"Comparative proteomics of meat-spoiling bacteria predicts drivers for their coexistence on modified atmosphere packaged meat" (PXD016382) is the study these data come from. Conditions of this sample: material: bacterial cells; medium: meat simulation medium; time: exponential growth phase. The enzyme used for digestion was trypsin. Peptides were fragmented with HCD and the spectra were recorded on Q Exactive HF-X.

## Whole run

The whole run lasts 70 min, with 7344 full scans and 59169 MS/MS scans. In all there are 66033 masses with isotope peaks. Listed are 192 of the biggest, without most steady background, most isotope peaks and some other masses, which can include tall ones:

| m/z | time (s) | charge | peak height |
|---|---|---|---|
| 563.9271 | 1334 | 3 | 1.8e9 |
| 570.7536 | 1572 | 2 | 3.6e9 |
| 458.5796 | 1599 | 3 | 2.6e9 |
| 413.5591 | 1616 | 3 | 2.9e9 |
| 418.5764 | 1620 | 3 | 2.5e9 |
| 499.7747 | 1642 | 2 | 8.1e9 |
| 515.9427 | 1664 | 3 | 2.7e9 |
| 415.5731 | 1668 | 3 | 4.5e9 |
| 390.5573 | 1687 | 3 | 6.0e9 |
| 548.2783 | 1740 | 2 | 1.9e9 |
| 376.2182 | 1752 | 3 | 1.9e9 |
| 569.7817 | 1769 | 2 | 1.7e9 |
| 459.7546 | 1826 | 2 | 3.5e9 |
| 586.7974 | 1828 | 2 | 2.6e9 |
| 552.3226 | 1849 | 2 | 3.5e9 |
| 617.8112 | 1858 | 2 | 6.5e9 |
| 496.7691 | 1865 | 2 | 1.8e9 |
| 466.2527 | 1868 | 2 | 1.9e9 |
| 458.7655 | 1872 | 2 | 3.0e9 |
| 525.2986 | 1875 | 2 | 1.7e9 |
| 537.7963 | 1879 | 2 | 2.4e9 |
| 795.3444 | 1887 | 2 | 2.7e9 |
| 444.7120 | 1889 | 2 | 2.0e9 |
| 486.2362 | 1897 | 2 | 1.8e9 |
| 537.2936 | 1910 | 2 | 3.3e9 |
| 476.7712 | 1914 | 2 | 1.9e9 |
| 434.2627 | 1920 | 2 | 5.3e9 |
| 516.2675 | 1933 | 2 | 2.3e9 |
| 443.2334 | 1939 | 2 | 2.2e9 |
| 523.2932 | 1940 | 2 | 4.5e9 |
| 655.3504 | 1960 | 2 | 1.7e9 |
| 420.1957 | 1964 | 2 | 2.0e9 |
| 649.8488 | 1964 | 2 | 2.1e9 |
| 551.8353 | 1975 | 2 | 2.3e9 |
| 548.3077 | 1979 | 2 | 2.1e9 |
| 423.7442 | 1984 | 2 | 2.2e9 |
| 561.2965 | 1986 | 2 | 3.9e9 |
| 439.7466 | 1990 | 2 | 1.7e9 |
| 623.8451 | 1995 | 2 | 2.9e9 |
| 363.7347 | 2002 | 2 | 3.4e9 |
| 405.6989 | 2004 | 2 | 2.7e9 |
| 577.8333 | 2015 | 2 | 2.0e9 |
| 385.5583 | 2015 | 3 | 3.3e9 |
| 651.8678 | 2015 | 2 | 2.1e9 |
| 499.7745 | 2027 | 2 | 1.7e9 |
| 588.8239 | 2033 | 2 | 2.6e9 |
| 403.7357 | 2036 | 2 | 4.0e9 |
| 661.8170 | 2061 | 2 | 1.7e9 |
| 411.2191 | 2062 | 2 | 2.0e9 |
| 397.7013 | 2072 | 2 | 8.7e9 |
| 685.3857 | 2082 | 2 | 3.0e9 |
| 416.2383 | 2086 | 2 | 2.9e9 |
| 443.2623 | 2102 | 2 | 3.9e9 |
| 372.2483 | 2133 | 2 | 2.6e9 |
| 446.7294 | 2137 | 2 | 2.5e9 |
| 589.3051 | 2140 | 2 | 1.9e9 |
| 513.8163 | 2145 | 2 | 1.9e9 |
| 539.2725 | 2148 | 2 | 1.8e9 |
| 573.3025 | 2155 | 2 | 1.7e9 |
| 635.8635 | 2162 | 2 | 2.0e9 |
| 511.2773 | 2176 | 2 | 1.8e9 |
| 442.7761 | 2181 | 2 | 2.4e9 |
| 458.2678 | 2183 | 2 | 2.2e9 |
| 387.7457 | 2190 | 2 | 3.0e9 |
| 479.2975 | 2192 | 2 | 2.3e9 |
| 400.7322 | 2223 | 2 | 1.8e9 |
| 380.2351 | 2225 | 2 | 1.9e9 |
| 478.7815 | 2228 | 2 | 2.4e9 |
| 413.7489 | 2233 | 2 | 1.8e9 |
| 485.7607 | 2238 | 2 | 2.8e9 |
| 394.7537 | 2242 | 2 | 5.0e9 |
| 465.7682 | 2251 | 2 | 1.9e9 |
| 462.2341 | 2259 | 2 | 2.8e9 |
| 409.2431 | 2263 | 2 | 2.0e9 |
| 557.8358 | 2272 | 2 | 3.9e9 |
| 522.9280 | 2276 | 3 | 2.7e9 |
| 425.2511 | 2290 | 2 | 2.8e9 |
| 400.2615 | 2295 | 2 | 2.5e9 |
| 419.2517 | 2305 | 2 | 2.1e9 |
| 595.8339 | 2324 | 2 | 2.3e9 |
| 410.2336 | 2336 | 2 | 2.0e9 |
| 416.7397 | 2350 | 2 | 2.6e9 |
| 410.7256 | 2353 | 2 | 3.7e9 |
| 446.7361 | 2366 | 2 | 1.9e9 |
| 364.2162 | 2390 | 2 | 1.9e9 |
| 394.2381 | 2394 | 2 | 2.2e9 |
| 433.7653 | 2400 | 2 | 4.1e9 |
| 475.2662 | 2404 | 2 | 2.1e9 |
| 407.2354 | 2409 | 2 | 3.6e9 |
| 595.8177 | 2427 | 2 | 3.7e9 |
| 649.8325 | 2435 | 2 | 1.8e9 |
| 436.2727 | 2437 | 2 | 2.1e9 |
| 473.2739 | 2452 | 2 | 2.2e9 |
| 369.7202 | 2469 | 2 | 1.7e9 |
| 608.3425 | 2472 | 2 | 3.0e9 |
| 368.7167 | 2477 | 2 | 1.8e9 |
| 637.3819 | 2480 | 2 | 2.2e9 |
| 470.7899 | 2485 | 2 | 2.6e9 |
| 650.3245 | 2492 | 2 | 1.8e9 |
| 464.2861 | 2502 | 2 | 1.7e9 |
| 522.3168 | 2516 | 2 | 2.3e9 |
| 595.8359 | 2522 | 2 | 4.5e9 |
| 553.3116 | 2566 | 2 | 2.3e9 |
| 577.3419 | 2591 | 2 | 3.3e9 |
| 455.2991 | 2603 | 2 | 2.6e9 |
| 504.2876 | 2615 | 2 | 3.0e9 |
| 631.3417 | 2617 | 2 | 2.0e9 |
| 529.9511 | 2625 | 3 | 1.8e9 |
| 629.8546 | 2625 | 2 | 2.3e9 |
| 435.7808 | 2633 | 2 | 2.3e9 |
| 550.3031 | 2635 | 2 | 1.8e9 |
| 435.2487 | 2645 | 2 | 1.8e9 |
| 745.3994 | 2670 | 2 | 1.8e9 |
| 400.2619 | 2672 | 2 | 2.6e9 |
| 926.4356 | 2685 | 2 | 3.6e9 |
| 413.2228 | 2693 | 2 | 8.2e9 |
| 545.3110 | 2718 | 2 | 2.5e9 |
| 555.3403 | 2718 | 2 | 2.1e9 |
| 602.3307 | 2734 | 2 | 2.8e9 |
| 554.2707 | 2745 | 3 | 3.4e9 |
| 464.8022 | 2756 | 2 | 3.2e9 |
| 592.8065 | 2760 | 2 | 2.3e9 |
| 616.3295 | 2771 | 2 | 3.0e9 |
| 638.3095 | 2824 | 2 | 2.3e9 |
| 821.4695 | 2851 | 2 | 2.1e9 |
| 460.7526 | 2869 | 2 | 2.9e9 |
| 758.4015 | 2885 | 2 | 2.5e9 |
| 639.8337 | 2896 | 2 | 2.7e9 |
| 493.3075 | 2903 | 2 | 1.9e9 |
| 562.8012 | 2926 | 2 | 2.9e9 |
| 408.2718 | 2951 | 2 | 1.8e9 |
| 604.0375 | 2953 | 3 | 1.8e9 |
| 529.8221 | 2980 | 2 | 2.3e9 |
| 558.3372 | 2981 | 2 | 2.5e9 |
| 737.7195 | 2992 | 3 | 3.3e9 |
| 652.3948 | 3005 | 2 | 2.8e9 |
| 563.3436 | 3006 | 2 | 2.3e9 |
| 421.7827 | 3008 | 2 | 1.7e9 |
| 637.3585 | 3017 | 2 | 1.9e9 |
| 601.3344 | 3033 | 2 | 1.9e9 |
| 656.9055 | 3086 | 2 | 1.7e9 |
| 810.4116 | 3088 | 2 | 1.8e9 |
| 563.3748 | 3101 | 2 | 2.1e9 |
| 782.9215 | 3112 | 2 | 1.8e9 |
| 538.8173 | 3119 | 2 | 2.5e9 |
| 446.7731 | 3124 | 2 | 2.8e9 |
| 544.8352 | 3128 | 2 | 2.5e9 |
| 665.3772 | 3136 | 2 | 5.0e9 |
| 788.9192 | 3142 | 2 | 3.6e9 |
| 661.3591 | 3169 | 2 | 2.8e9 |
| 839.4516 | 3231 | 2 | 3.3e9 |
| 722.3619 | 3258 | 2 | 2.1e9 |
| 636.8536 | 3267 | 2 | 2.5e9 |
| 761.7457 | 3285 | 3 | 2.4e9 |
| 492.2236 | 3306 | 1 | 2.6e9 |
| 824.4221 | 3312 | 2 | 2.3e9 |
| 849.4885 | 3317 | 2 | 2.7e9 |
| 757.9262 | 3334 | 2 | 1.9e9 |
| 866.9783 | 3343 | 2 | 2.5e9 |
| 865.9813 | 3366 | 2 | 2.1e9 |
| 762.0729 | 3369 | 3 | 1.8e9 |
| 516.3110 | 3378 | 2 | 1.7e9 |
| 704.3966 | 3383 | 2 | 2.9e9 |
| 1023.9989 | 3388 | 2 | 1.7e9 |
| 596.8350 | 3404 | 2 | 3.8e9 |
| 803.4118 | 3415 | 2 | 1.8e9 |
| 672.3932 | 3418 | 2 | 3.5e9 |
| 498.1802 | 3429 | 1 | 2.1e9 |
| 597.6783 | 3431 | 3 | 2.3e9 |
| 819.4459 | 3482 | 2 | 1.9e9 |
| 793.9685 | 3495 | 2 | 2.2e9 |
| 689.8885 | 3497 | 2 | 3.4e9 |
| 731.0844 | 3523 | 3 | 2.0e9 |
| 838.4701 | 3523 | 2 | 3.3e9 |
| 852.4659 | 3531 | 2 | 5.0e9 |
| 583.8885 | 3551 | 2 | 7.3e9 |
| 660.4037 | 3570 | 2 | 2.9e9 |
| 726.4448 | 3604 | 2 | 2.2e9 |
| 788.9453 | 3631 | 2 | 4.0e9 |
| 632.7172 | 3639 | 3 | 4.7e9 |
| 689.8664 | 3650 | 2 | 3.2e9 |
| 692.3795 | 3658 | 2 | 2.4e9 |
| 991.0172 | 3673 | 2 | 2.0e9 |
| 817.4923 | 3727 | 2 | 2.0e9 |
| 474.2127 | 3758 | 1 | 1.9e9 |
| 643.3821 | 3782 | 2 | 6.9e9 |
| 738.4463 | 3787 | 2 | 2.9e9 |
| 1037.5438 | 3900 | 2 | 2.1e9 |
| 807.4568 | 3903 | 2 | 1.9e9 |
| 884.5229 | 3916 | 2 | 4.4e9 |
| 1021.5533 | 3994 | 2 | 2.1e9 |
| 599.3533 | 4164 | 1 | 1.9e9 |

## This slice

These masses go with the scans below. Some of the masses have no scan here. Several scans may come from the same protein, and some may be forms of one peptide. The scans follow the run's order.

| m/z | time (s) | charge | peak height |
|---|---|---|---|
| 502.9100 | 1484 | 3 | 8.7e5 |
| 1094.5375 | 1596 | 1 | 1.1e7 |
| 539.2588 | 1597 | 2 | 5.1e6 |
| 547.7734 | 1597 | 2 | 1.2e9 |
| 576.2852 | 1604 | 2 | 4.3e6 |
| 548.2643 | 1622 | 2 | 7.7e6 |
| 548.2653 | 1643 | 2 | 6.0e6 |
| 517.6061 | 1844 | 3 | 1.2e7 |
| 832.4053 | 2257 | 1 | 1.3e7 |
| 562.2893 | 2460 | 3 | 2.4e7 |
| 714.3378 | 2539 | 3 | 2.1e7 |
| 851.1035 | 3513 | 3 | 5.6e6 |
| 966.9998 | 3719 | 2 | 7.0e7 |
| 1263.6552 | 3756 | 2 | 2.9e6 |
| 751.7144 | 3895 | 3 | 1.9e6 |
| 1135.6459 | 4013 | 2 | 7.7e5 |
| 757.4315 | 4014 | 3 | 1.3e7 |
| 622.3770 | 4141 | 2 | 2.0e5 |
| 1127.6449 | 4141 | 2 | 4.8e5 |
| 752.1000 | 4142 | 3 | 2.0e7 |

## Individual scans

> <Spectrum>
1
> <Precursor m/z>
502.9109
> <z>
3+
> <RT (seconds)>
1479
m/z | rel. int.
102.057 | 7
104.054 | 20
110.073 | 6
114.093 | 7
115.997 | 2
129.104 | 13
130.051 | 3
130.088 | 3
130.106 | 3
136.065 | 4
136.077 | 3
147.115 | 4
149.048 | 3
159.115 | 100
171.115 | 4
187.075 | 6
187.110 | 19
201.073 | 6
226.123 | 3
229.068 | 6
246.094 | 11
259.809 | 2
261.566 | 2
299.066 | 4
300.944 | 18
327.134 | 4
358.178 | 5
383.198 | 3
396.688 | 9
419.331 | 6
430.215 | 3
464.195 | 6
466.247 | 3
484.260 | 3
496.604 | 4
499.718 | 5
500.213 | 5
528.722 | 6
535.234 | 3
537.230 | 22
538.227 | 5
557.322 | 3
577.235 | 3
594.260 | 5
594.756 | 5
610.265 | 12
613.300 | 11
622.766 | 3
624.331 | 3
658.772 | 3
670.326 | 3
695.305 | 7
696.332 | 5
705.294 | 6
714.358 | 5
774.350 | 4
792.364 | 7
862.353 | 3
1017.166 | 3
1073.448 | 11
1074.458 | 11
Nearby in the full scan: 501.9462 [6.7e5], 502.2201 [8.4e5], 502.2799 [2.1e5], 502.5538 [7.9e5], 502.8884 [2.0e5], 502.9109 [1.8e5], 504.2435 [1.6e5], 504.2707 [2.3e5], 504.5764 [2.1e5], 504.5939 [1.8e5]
Marked peaks: 147.12 is y1 +K, 594.26 is y5, 695.31 is y6 +T, 792.36 is y7 +P, 396.69 is y7++, 383.20 is b3 +ERP, 484.26 is b4 +T, 613.30 is b5 +E, 714.36 is b6 +T, 129.10 is y1-H2O, 130.09 is y1-NH3, 577.24 is y5-NH3, 774.35 is y7-H2O, 466.25 is b4-H2O, 696.33 is b6-H2O, 102.06 is a1, 104.05 is Imm-M, 130.11 is y1-H2O iso1
Call: ERPTETPTSDNMK picked at isotope +1 - secure, 99%

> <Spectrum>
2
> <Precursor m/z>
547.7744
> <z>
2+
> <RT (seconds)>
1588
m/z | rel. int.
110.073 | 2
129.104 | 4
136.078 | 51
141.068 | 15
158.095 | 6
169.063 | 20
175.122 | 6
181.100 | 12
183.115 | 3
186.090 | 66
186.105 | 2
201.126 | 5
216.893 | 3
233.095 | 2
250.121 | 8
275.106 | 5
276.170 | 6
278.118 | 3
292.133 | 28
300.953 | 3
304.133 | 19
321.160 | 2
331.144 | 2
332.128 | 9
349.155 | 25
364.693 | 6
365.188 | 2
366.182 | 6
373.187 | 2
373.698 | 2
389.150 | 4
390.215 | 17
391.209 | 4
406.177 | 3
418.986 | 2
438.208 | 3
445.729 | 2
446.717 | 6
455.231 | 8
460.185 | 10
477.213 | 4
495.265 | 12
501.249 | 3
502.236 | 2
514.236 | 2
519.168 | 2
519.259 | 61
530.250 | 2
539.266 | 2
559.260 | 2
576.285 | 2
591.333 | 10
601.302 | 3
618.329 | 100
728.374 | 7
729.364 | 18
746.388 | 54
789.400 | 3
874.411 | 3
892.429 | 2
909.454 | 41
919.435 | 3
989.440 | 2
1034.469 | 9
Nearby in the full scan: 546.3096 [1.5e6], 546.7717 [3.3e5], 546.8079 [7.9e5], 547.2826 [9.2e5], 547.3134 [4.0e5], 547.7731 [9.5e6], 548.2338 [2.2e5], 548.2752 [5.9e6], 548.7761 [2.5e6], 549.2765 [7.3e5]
Marked peaks: 175.12 is y1 +R, 276.17 is y2 +T, 390.22 is y3 +N, 519.26 is y4 +E, 618.33 is y5 +V, 746.39 is y6 +Q, 373.70 is y6++, 909.45 is y7 +Y, 455.23 is y7++, 186.09 is b2 +AN, 349.16 is b3 +Y, 477.21 is b4 +Q, 576.29 is b5 +V, 373.19 is y3-NH3, 501.25 is y4-H2O, 502.24 is y4-NH3, 601.30 is y5-NH3, 728.37 is y6-H2O, 729.36 is y6-NH3, 364.69 is y6-H2O++, 365.19 is y6-NH3++, 892.43 is y7-NH3, 446.72 is y7-NH3++, 169.06 is b2-NH3, 331.14 is b3-H2O, 332.13 is b3-NH3, 460.19 is b4-NH3, 559.26 is b5-NH3, 158.10 is a2, 321.16 is a3, 250.12 is int. NY-CO, 278.12 is int. NY, 292.13 is int. YQ, 406.18 is int. NYQ, 136.08 is Imm-Y
Call: ANYQVENTR - secure, 99%

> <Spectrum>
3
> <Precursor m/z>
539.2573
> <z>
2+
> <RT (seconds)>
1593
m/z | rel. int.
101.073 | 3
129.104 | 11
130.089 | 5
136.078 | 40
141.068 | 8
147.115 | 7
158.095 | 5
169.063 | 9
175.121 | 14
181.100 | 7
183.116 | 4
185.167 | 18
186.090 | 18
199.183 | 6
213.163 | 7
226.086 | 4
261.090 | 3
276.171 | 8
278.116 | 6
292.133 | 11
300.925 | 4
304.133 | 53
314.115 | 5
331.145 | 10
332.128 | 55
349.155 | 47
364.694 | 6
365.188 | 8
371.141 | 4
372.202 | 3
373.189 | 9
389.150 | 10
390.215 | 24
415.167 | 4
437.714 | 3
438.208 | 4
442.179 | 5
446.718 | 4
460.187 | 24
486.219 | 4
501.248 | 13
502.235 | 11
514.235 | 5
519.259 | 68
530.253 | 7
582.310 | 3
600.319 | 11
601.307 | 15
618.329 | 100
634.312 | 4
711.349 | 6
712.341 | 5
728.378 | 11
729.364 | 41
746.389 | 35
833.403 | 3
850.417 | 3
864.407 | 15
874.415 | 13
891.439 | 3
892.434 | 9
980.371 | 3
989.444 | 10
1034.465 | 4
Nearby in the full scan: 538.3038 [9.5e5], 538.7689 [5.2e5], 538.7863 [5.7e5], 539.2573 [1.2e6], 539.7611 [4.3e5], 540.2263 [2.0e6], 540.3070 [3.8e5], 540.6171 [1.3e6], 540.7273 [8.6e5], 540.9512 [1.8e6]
Compared with scan 2, this peptide measures about 17.03 Da lighter. The peaks in common include scan 2's b2, b3, y1, y2, y3, y4 and y5. Shifted by that mass, divided by the ion's charge: scan 2's b4 to 460.19, y6 to 729.36, y6++ to 365.19, y7 to 892.43, y7++ to 446.72.
Marked peaks: 175.12 is y1 +R, 276.17 is y2 +T, 390.22 is y3 +N, 519.26 is y4 +E, 618.33 is y5 +V, 729.36 is y6 +Q[Ammonia-loss], 365.19 is y6++, 892.43 is y7 +Y, 446.72 is y7++, 186.09 is b2 +AN, 349.16 is b3 +Y, 460.19 is b4 +Q[Ammonia-loss], 372.20 is y3-H2O, 373.19 is y3-NH3, 501.25 is y4-H2O, 502.24 is y4-NH3, 600.32 is y5-H2O, 601.31 is y5-NH3, 711.35 is y6-H2O, 712.34 is y6-NH3, 874.42 is y7-H2O, 437.71 is y7-H2O++, 438.21 is y7-NH3++, 989.44 is y8-NH3, 169.06 is b2-NH3, 331.15 is b3-H2O, 332.13 is b3-NH3, 442.18 is b4-H2O, 158.10 is a2, 530.25 is precursor-H2O++, 278.12 is int. NY, 389.15 is int. NYQ[Ammonia-loss], 136.08 is Imm-Y
Call: ANYQ[Ammonia-loss]VENTR - favoured, 75%; or none of these - outside chance, 25%

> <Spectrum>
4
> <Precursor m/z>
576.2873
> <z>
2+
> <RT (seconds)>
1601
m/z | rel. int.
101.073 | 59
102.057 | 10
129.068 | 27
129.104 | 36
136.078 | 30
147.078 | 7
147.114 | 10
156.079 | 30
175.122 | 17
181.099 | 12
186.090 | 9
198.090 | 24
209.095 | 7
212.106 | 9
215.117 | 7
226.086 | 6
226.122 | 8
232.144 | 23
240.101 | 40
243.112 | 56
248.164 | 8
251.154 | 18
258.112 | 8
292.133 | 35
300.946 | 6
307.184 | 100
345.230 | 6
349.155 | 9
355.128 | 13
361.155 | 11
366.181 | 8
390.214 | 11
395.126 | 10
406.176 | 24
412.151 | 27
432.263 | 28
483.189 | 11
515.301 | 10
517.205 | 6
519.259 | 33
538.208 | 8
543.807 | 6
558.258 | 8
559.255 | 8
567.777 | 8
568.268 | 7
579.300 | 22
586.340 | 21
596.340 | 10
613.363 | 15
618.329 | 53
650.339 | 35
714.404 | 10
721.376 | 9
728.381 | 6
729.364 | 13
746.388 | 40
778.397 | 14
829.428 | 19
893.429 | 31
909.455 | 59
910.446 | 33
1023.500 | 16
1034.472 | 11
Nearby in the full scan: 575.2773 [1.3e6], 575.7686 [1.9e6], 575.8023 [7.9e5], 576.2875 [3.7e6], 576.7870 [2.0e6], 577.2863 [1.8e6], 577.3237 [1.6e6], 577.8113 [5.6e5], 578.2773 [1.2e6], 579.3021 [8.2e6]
Compared with scan 2, this peptide measures about 57.03 Da heavier. The peaks in common include scan 2's y1, y3, y4, y5, y6 and y7. Shifted by that mass: that scan's b2 to 243.11, b3 to 406.18.
Marked peaks: 175.12 is y1 +R, 390.21 is y3 +NT, 519.26 is y4 +E, 618.33 is y5 +V, 746.39 is y6 +Q, 909.46 is y7 +Y, 1023.50 is y8 +N, 129.07 is b1 +[Carbamidomethyl]-A, 243.11 is b2 +N, 406.18 is b3 +Y, 728.38 is y6-H2O, 729.36 is y6-NH3, 226.09 is b2-NH3, 101.07 is a1, 215.12 is a2, 102.06 is Imm-E, 136.08 is Imm-Y
Call: [Carbamidomethyl]-ANYQVENTR - probable, 85%; or none of these - outside chance, 15%

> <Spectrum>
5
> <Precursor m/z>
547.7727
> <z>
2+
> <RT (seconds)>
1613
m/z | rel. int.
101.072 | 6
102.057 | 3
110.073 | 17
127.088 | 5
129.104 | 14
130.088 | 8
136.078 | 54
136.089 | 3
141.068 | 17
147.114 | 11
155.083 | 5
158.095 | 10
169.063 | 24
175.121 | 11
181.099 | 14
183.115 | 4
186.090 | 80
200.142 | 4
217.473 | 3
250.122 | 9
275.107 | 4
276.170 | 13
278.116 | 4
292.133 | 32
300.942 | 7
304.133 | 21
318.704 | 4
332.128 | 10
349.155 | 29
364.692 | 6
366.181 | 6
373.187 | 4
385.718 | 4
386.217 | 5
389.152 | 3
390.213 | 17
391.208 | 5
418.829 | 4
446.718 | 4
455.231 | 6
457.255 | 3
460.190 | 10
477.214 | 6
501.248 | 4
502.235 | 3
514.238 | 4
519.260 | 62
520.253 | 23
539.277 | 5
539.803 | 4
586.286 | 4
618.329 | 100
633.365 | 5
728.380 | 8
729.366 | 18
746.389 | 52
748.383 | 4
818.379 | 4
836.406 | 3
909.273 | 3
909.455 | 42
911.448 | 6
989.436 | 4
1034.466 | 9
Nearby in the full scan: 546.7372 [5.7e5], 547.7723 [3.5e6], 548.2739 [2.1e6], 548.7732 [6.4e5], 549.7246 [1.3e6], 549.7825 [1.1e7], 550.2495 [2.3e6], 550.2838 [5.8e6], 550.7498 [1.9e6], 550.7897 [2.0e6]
The same precursor as scan 2 and at about the same time. Recurring here: that scan's y1, y2, y3, y4, y5, y6, y7 and y7++.
Marked peaks: 175.12 is y1 +R, 276.17 is y2 +T, 390.21 is y3 +N, 519.26 is y4 +E, 618.33 is y5 +V, 746.39 is y6 +Q, 909.46 is y7 +Y, 455.23 is y7++, 186.09 is b2 +AN, 349.16 is b3 +Y, 477.21 is b4 +Q, 373.19 is y3-NH3, 501.25 is y4-H2O, 502.24 is y4-NH3, 728.38 is y6-H2O, 729.37 is y6-NH3, 364.69 is y6-H2O++, 446.72 is y7-NH3++, 169.06 is b2-NH3, 332.13 is b3-NH3, 460.19 is b4-NH3, 158.10 is a2, 250.12 is int. NY-CO, 278.12 is int. NY, 292.13 is int. YQ, 101.07 is Imm-Q, 102.06 is Imm-E, 136.08 is Imm-Y
Call: ANYQVENTR - secure, 99%

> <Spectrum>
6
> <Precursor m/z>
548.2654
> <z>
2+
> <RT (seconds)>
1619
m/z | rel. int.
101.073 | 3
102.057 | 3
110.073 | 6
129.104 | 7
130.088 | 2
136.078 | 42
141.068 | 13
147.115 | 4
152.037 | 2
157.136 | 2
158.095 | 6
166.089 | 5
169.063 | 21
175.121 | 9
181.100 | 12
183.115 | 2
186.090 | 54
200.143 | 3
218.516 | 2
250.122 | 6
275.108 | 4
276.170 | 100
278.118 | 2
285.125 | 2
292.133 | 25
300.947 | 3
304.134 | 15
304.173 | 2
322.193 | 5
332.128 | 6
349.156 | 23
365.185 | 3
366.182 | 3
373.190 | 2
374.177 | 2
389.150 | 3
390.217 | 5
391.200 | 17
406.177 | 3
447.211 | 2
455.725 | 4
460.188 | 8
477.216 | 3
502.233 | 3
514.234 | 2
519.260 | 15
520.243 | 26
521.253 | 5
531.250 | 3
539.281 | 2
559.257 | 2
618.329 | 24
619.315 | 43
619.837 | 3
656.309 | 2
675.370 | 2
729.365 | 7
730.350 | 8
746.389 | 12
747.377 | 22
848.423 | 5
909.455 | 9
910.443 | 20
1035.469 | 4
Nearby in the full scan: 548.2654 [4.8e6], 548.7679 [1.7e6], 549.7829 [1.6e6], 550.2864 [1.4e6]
Against scan 2, this peptide measures about 0.98 Da heavier. Recurring here: scan 2's b2, b3, b4, y1 and y2. Shifted by that mass: scan 2's y3 to 391.20, y4 to 520.24, y5 to 619.32, y6 to 747.38, y7 to 910.44.
Marked peaks: 175.12 is y1 +R, 276.17 is y2 +T, 391.20 is y3 +N[Deamidated], 520.24 is y4 +E, 619.32 is y5 +V, 747.38 is y6 +Q, 910.44 is y7 +Y, 455.73 is y7++, 186.09 is b2 +AN, 349.16 is b3 +Y, 477.22 is b4 +Q, 373.19 is y3-H2O, 374.18 is y3-NH3, 502.23 is y4-H2O, 729.37 is y6-H2O, 730.35 is y6-NH3, 365.19 is y6-H2O++, 447.21 is y7-NH3++, 169.06 is b2-NH3, 332.13 is b3-NH3, 460.19 is b4-NH3, 559.26 is b5-NH3, 158.10 is a2, 250.12 is int. NY-CO, 278.12 is int. NY, 292.13 is int. YQ, 406.18 is int. NYQ, 101.07 is Imm-Q, 102.06 is Imm-E, 136.08 is Imm-Y
Call: ANYQVEN[Deamidated]TR - secure, 99%

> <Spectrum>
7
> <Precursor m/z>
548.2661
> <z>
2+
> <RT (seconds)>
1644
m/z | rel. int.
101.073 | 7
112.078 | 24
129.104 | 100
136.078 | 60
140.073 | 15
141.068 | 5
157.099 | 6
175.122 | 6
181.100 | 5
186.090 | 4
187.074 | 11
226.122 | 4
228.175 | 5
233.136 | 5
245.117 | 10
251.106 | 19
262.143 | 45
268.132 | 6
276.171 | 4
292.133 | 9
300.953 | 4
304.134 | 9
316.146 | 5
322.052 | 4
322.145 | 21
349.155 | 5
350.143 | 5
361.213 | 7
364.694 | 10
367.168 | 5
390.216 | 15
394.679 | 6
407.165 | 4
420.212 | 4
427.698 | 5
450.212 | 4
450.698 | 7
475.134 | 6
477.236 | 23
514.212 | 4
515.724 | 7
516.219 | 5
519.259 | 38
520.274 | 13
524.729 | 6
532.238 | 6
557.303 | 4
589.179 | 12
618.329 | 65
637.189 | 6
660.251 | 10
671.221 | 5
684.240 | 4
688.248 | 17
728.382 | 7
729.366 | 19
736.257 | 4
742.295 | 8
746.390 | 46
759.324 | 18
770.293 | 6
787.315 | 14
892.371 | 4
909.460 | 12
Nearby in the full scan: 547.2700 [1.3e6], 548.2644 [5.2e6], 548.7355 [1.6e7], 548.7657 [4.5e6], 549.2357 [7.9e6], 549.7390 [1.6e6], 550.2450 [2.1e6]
Relative to scan 2, the neutral mass is about 0.98 Da heavier. Recurring here: that scan's y1, y2, y3, y4, y5, y6 and y7. Moved by the same mass: scan 2's b2 to 187.07, b3 to 350.14.
Marked peaks: 175.12 is y1 +R, 276.17 is y2 +T, 390.22 is y3 +N, 519.26 is y4 +E, 618.33 is y5 +V, 746.39 is y6 +Q, 909.46 is y7 +Y, 187.07 is b2 +AN[Deamidated], 350.14 is b3 +Y, 728.38 is y6-H2O, 729.37 is y6-NH3, 364.69 is y6-H2O++, 322.15 is a3, 407.17 is int. N[Deamidated]YQ, 101.07 is Imm-Q, 136.08 is Imm-Y
Call: AN[Deamidated]YQVENTR - secure, 98%

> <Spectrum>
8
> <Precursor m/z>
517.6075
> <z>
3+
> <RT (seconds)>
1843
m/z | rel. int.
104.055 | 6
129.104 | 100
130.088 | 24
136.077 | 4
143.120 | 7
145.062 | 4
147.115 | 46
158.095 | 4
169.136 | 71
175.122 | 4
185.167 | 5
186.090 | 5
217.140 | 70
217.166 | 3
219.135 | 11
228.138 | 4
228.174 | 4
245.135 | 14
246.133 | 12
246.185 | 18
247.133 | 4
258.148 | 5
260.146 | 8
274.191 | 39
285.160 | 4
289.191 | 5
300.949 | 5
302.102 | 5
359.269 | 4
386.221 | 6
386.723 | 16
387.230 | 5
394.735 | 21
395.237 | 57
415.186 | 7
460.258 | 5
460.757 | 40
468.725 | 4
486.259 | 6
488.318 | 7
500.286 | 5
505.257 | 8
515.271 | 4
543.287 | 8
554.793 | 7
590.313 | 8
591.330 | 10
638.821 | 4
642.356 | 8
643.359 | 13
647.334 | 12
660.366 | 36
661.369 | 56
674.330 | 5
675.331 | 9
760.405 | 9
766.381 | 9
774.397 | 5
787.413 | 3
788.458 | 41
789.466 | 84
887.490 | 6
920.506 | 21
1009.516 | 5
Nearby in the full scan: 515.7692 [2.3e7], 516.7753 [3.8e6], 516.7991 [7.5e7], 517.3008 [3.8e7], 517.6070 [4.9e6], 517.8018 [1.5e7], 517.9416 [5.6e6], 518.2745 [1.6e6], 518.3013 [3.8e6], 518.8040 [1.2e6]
Marked peaks: 147.12 is y1 +K, 289.19 is y3 +AA, 766.38 is y7, 1009.52 is y9 +DK, 505.26 is y9++, 554.79 is y10++ +V, 590.31 is y11++ +A, 647.33 is y12++ +N, 145.06 is b2 +SG, 258.15 is b3 +L, 129.10 is y1-H2O, 130.09 is y1-NH3, 638.82 is y12-NH3++, 136.08 is Imm-Y
Call: SGLNAVDKGQYEAAK - probable, 90%
Likely also present: LMKGDEIVK [z=2] - 245.14 is b2, 246.19 is y2, 359.27 is y3, 488.32 is y4, 660.37 is y6, 674.33 is b6, 787.41 is b7, 788.46 is y7

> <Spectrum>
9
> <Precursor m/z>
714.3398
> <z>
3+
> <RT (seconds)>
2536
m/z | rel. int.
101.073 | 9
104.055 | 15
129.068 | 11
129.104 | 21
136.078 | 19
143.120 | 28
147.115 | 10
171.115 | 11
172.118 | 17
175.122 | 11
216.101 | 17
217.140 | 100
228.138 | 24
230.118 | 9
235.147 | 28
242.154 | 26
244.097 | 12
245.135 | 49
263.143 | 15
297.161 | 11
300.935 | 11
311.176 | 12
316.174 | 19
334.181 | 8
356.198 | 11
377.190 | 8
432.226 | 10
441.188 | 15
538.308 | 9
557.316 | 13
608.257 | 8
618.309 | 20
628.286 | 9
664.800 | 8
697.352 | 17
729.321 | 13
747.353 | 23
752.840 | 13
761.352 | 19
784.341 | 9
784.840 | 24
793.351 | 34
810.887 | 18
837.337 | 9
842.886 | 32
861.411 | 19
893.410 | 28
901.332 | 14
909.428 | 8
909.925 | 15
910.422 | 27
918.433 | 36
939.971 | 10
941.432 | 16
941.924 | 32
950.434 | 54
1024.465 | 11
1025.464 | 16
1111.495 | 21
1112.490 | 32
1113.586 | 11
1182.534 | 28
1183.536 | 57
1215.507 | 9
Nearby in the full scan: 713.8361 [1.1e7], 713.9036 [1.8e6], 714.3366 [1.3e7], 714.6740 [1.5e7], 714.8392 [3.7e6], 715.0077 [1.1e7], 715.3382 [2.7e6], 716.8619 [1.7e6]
Marked peaks: 147.12 is y1 +K, 441.19 is y3 +M[Oxidation]M[Oxidation], 1215.51 is y10, 608.26 is y10++, 664.80 is y11++ +L, 729.32 is y12++ +E, 793.35 is y13++ +Q, 842.89 is y14++ +V, 893.41 is y15++ +T, 950.43 is y16++ +N, 129.07 is b2 +AG, 242.15 is b3 +I, 356.20 is b4 +N, 129.10 is y1-H2O, 377.19 is y3-CH4SO, 837.34 is y7-CH4SO, 761.35 is y13-CH4SO++, 784.34 is y13-H2O++, 784.84 is y13-NH3++, 810.89 is y14-CH4SO++, 861.41 is y15-CH4SO++, 918.43 is y16-CH4SO++, 941.43 is y16-H2O++, 941.92 is y16-NH3++, 538.31 is b6-H2O, 101.07 is a2, 104.06 is Imm-M
Call: AGINTVQELADKSEEDM[Oxidation]M[Oxidation]K - secure, 99%

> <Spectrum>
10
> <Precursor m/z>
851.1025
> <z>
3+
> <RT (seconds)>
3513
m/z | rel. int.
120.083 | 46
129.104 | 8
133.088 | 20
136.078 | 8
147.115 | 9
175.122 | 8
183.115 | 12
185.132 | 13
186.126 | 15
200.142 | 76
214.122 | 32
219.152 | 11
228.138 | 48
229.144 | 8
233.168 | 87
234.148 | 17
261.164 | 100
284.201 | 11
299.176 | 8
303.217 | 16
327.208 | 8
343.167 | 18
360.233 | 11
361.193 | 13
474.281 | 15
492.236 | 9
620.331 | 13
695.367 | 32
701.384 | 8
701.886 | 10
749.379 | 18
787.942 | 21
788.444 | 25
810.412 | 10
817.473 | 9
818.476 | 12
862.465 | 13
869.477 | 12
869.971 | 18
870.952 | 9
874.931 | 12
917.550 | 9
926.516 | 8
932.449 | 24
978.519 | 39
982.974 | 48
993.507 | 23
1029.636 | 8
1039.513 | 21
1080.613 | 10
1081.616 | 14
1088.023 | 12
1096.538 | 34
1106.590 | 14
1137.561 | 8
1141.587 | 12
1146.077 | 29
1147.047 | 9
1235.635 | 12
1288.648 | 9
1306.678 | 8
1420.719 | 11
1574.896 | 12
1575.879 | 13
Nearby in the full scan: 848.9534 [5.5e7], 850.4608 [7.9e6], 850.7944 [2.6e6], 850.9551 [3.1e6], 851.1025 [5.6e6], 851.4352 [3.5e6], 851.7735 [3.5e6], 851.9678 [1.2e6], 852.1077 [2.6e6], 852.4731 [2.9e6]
Marked peaks: 147.12 is y1 +K, 234.15 is y2 +S, 492.24 is y4 +EE, 620.33 is y5 +K, 749.38 is y6 +E, 862.47 is y7 +I, 993.51 is y8 +M, 1106.59 is y9 +I, 1235.64 is y10 +E, 1306.68 is y11 +A, 1420.72 is y12 +N, 810.41 is y14++ +AQ, 874.93 is y15++ +E, 932.45 is y16++ +D, 982.97 is y17++ +T, 1039.51 is y18++ +L, 1096.54 is y19++ +N, 1146.08 is y20++ +V, 261.16 is b2 +IF, 360.23 is b3 +V, 474.28 is b4 +N, 129.10 is y1-H2O, 1088.02 is y19-NH3++, 1137.56 is y20-NH3++, 233.17 is a2, 186.13 is int. VN-CO, 200.14 is int. NL-CO, 214.12 is int. VN, 228.14 is int. NL, 327.21 is int. VNL, 361.19 is int. FVN, 120.08 is Imm-F, 229.14 is int. NL iso1
Call: IFVNLTDEAQNAEIMIEKEESK - secure, 99%

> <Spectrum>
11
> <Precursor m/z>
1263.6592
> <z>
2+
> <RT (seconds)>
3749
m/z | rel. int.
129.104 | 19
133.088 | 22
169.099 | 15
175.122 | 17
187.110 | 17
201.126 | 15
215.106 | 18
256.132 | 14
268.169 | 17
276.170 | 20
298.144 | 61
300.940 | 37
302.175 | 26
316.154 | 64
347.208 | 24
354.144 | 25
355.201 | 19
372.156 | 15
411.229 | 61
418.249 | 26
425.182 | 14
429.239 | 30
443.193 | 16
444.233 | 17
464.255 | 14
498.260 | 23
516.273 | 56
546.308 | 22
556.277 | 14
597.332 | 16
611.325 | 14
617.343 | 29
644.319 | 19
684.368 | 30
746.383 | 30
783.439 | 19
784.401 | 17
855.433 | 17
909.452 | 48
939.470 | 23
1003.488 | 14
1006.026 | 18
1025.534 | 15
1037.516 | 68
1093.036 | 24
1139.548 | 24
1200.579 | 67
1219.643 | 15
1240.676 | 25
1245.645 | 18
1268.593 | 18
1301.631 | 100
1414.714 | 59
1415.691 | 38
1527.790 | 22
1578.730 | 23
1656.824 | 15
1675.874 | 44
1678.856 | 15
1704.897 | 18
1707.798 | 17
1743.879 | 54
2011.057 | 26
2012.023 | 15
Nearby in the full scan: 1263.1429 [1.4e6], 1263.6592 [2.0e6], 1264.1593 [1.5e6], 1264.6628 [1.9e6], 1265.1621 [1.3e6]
Marked peaks: 175.12 is y1 +R, 276.17 is y2 +T, 347.21 is y3 +A, 418.25 is y4 +A, 546.31 is y5 +Q, 617.34 is y6 +A, 746.38 is y7 +E, 909.45 is y8 +Y, 1037.52 is y9 +Q, 1200.58 is y10 +Y, 1301.63 is y11 +T, 1414.71 is y12 +L, 1527.79 is y13 +L, 1656.82 is y14 +E, 1743.88 is y15 +S, 2011.06 is y18 +PAV, 1006.03 is y18++, 215.11 is b2 +DV, 316.15 is b3 +T, 429.24 is b4 +I, 516.27 is b5 +S, 684.37 is b7 +PA, 783.44 is b8 +V, 298.14 is b3-H2O, 411.23 is b4-H2O, 498.26 is b5-H2O, 187.11 is a2, 169.10 is int. PA, 201.13 is int. VT, 256.13 is int. SPA, 268.17 is int. PAV, 302.18 is int. TIS, 355.20 is int. SPAV, 597.33 is int. PAVSEL
Call: DVTISPAVSELLTYQYEAQAATR - secure, 99%

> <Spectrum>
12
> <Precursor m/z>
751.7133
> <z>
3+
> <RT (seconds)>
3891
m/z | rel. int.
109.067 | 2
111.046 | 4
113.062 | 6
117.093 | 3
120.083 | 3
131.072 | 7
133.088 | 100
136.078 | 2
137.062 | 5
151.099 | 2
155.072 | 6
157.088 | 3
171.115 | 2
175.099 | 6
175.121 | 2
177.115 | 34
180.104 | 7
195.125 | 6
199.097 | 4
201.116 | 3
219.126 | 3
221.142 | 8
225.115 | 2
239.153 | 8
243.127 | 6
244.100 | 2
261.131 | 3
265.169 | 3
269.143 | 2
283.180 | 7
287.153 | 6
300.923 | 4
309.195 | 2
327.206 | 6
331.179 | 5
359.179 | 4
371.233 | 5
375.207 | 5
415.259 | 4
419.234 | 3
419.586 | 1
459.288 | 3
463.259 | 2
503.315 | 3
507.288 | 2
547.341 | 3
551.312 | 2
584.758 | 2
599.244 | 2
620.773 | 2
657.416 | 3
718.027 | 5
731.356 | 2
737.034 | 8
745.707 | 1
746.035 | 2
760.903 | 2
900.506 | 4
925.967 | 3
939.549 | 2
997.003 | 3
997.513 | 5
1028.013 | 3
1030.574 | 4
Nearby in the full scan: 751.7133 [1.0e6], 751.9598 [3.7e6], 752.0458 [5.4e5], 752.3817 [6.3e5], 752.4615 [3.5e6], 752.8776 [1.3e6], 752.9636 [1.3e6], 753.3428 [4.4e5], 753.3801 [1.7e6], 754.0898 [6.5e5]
Marked peaks: no assignments
Call: unidentified

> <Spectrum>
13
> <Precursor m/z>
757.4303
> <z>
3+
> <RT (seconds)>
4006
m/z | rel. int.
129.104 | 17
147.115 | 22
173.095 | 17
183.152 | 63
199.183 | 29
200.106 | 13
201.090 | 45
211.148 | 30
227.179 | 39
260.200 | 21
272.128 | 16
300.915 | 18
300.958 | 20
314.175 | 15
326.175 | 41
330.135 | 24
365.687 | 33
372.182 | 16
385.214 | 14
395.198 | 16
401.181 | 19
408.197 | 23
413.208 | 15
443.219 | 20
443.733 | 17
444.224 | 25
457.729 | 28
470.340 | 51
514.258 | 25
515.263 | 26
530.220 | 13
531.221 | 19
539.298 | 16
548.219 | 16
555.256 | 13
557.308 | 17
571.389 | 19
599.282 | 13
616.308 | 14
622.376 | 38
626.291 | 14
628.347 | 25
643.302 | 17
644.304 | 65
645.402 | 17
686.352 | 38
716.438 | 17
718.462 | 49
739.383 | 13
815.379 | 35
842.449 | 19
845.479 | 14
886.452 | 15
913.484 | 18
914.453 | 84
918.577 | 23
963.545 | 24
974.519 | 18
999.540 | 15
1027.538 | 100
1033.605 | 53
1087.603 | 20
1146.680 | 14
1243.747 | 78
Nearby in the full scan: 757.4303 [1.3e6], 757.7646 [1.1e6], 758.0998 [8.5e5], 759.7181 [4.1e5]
Marked peaks: 147.12 is y1 +K, 260.20 is y2 +L, 470.34 is y4 +PI, 571.39 is y5 +T, 718.46 is y6 +F, 918.58 is y8 +SI, 1033.61 is y9 +D, 1146.68 is y10 +I, 1243.75 is y11 +P, 622.38 is y11++, 401.18 is b3 +RED, 548.22 is b4 +M[Oxidation], 815.38 is b7 +PIG, 408.20 is b7++, 914.45 is b8 +V, 457.73 is b8++, 1027.54 is b9 +L, 129.10 is y1-H2O, 886.45 is a8, 999.54 is a9, 183.15 is int. PI-CO, 199.18 is int. IL-CO, 211.15 is int. PI, 227.18 is int. IL, 326.18 is int. PID, 413.21 is int. PIDS
Call: REDM[Oxidation]PIGVLPIDSIFTPILK - secure, 99%

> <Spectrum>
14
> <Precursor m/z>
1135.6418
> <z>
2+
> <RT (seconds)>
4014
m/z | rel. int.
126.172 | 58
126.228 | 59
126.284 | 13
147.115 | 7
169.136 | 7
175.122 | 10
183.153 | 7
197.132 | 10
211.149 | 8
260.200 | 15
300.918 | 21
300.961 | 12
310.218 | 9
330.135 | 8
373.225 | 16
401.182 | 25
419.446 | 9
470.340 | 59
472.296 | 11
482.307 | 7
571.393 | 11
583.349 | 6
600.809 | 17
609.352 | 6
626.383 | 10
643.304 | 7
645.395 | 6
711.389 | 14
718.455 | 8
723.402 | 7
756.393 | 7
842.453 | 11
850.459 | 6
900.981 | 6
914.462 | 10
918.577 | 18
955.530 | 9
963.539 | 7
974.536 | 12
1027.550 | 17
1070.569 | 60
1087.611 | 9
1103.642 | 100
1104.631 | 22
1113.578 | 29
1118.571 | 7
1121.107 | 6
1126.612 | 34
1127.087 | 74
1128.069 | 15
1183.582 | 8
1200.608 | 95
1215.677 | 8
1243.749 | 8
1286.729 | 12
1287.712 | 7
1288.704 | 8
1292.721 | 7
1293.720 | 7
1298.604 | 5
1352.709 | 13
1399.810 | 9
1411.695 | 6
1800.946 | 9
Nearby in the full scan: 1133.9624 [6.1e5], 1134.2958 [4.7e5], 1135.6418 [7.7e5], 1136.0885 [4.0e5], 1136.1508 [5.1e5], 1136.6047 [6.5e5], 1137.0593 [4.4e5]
Same neutral mass as scan 13, in a different charge state and at about the same time. Shared peaks include scan 13's b8, y1, y2, y4, y5, y6, y8 and y11.
Marked peaks: 147.12 is y1 +K, 260.20 is y2 +L, 470.34 is y4 +PI, 571.39 is y5 +T, 718.46 is y6 +F, 918.58 is y8 +SI, 1243.75 is y11 +PID, 401.18 is b3 +RED, 914.46 is b8, 1352.71 is b12, 850.46 is b15++ +SIF, 1800.95 is b16 +T, 900.98 is b16++, 963.54 is b9-CH4SO, 1288.70 is b12-CH4SO, 1103.64 is precursor-CH4SO++
Call: REDM[Oxidation]PIGVLPIDSIFTPILK - probable, 90%

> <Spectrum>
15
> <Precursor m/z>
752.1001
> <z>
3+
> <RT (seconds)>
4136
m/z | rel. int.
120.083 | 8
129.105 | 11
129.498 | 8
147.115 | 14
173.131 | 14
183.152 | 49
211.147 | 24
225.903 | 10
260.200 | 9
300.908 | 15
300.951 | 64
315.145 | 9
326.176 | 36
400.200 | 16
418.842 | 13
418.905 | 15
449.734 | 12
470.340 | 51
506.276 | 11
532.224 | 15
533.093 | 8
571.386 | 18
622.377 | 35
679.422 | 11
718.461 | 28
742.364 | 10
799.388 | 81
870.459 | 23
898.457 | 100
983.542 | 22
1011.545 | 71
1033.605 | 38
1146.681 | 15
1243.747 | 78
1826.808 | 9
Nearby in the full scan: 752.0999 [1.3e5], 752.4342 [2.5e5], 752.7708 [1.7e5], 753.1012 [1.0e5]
Against scan 14, the neutral mass is about 15.99 Da lighter. Shared peaks include scan 14's y1, y2, y4, y5, y6 and y11. Moved by the same mass: scan 14's b8 to 898.46.
Marked peaks: 147.12 is y1 +K, 260.20 is y2 +L, 470.34 is y4 +PI, 571.39 is y5 +T, 718.46 is y6 +F, 1033.61 is y9 +DSI, 1146.68 is y10 +I, 1243.75 is y11 +P, 622.38 is y11++, 532.22 is b4, 315.15 is b5++ +P, 742.36 is b6 +I, 799.39 is b7 +G, 400.20 is b7++, 898.46 is b8 +V, 449.73 is b8++, 1011.55 is b9 +L, 506.28 is b9++, 129.11 is y1-H2O, 870.46 is a8, 983.54 is a9, 183.15 is int. PI-CO, 211.15 is int. PI, 326.18 is int. PID, 120.08 is Imm-F
Call: REDMPIGVLPIDSIFTPILK - secure, 99%

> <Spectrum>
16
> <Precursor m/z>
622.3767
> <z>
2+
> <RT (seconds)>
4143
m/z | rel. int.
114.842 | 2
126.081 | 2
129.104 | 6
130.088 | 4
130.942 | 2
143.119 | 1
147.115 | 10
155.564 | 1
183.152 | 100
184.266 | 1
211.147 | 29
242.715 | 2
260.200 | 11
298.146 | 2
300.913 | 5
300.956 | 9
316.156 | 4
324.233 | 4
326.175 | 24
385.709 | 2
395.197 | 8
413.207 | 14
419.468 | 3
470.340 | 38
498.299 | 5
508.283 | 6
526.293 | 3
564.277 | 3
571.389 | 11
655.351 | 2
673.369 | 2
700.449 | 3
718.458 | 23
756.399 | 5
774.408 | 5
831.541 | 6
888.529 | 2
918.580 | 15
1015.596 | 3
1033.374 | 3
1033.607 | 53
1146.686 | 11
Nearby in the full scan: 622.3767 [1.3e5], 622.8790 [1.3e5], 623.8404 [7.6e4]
Relative to scan 15, the neutral mass is about 1010.54 Da lighter. The two peak together, so the shorter may have broken off the longer in the ion source. Recurring here: that scan's y1, y2, y4, y5, y6, y9 and y10.
Marked peaks: 147.12 is y1 +K, 260.20 is y2 +L, 470.34 is y4 +PI, 571.39 is y5 +T, 718.46 is y6 +F, 831.54 is y7 +I, 918.58 is y8 +S, 1033.61 is y9 +D, 1146.69 is y10 +I, 211.15 is b2 +PI, 326.18 is b3 +D, 413.21 is b4 +S, 526.29 is b5 +I, 673.37 is b6 +F, 774.41 is b7 +T, 129.10 is y1-H2O, 130.09 is y1-NH3, 700.45 is y6-H2O, 1015.60 is y9-H2O, 395.20 is b4-H2O, 508.28 is b5-H2O, 655.35 is b6-H2O, 756.40 is b7-H2O, 183.15 is a2, 498.30 is a5, 298.15 is int. IDS-H2O, 316.16 is int. IDS, 324.23 is int. PIL
Call: PIDSIFTPILK - secure, 99%

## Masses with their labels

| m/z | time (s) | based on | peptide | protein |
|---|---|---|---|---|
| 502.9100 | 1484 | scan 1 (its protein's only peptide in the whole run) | ERPTETPTSDNMK picked at isotope +1 | bglH (rests on one peptide) |
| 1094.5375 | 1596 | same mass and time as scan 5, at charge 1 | ANYQVENTR | rpoA |
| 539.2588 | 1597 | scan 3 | ANYQ[Ammonia-loss]VENTR (uncertain) | rpoA, if the peptide is right |
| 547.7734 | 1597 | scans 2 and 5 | ANYQVENTR | rpoA |
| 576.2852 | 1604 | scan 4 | [Carbamidomethyl]-ANYQVENTR | rpoA |
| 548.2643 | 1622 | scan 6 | ANYQVEN[Deamidated]TR | rpoA |
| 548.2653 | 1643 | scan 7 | AN[Deamidated]YQVENTR | rpoA |
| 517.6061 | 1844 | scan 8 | SGLNAVDKGQYEAAK | artQ |
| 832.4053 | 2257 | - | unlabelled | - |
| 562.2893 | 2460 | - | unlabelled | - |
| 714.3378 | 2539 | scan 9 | AGINTVQELADKSEEDM[Oxidation]M[Oxidation]K | rpoA |
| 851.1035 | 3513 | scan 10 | IFVNLTDEAQNAEIMIEKEESK | rpoA |
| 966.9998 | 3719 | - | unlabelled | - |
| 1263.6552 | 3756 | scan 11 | DVTISPAVSELLTYQYEAQAATR | addA |
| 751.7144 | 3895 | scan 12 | unlabelled | - |
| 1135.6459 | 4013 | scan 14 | REDM[Oxidation]PIGVLPIDSIFTPILK | rpoA |
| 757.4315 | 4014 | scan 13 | REDM[Oxidation]PIGVLPIDSIFTPILK | rpoA |
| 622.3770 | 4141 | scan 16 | PIDSIFTPILK | rpoA |
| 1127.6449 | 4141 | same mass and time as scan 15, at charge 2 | REDMPIGVLPIDSIFTPILK | rpoA |
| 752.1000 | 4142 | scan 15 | REDMPIGVLPIDSIFTPILK | rpoA |

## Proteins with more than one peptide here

- Scans 2, 4, 5, 6, 7, 9, 10, 13, 14, 15 and 16: 5 peptides of DNA-directed RNA polymerase subunit alpha (rpoA, A0A1D2KUK9). These scans cover residues 156-184, 223-244 and 269-287 of its 314 residues. Scan 3 may belong here too.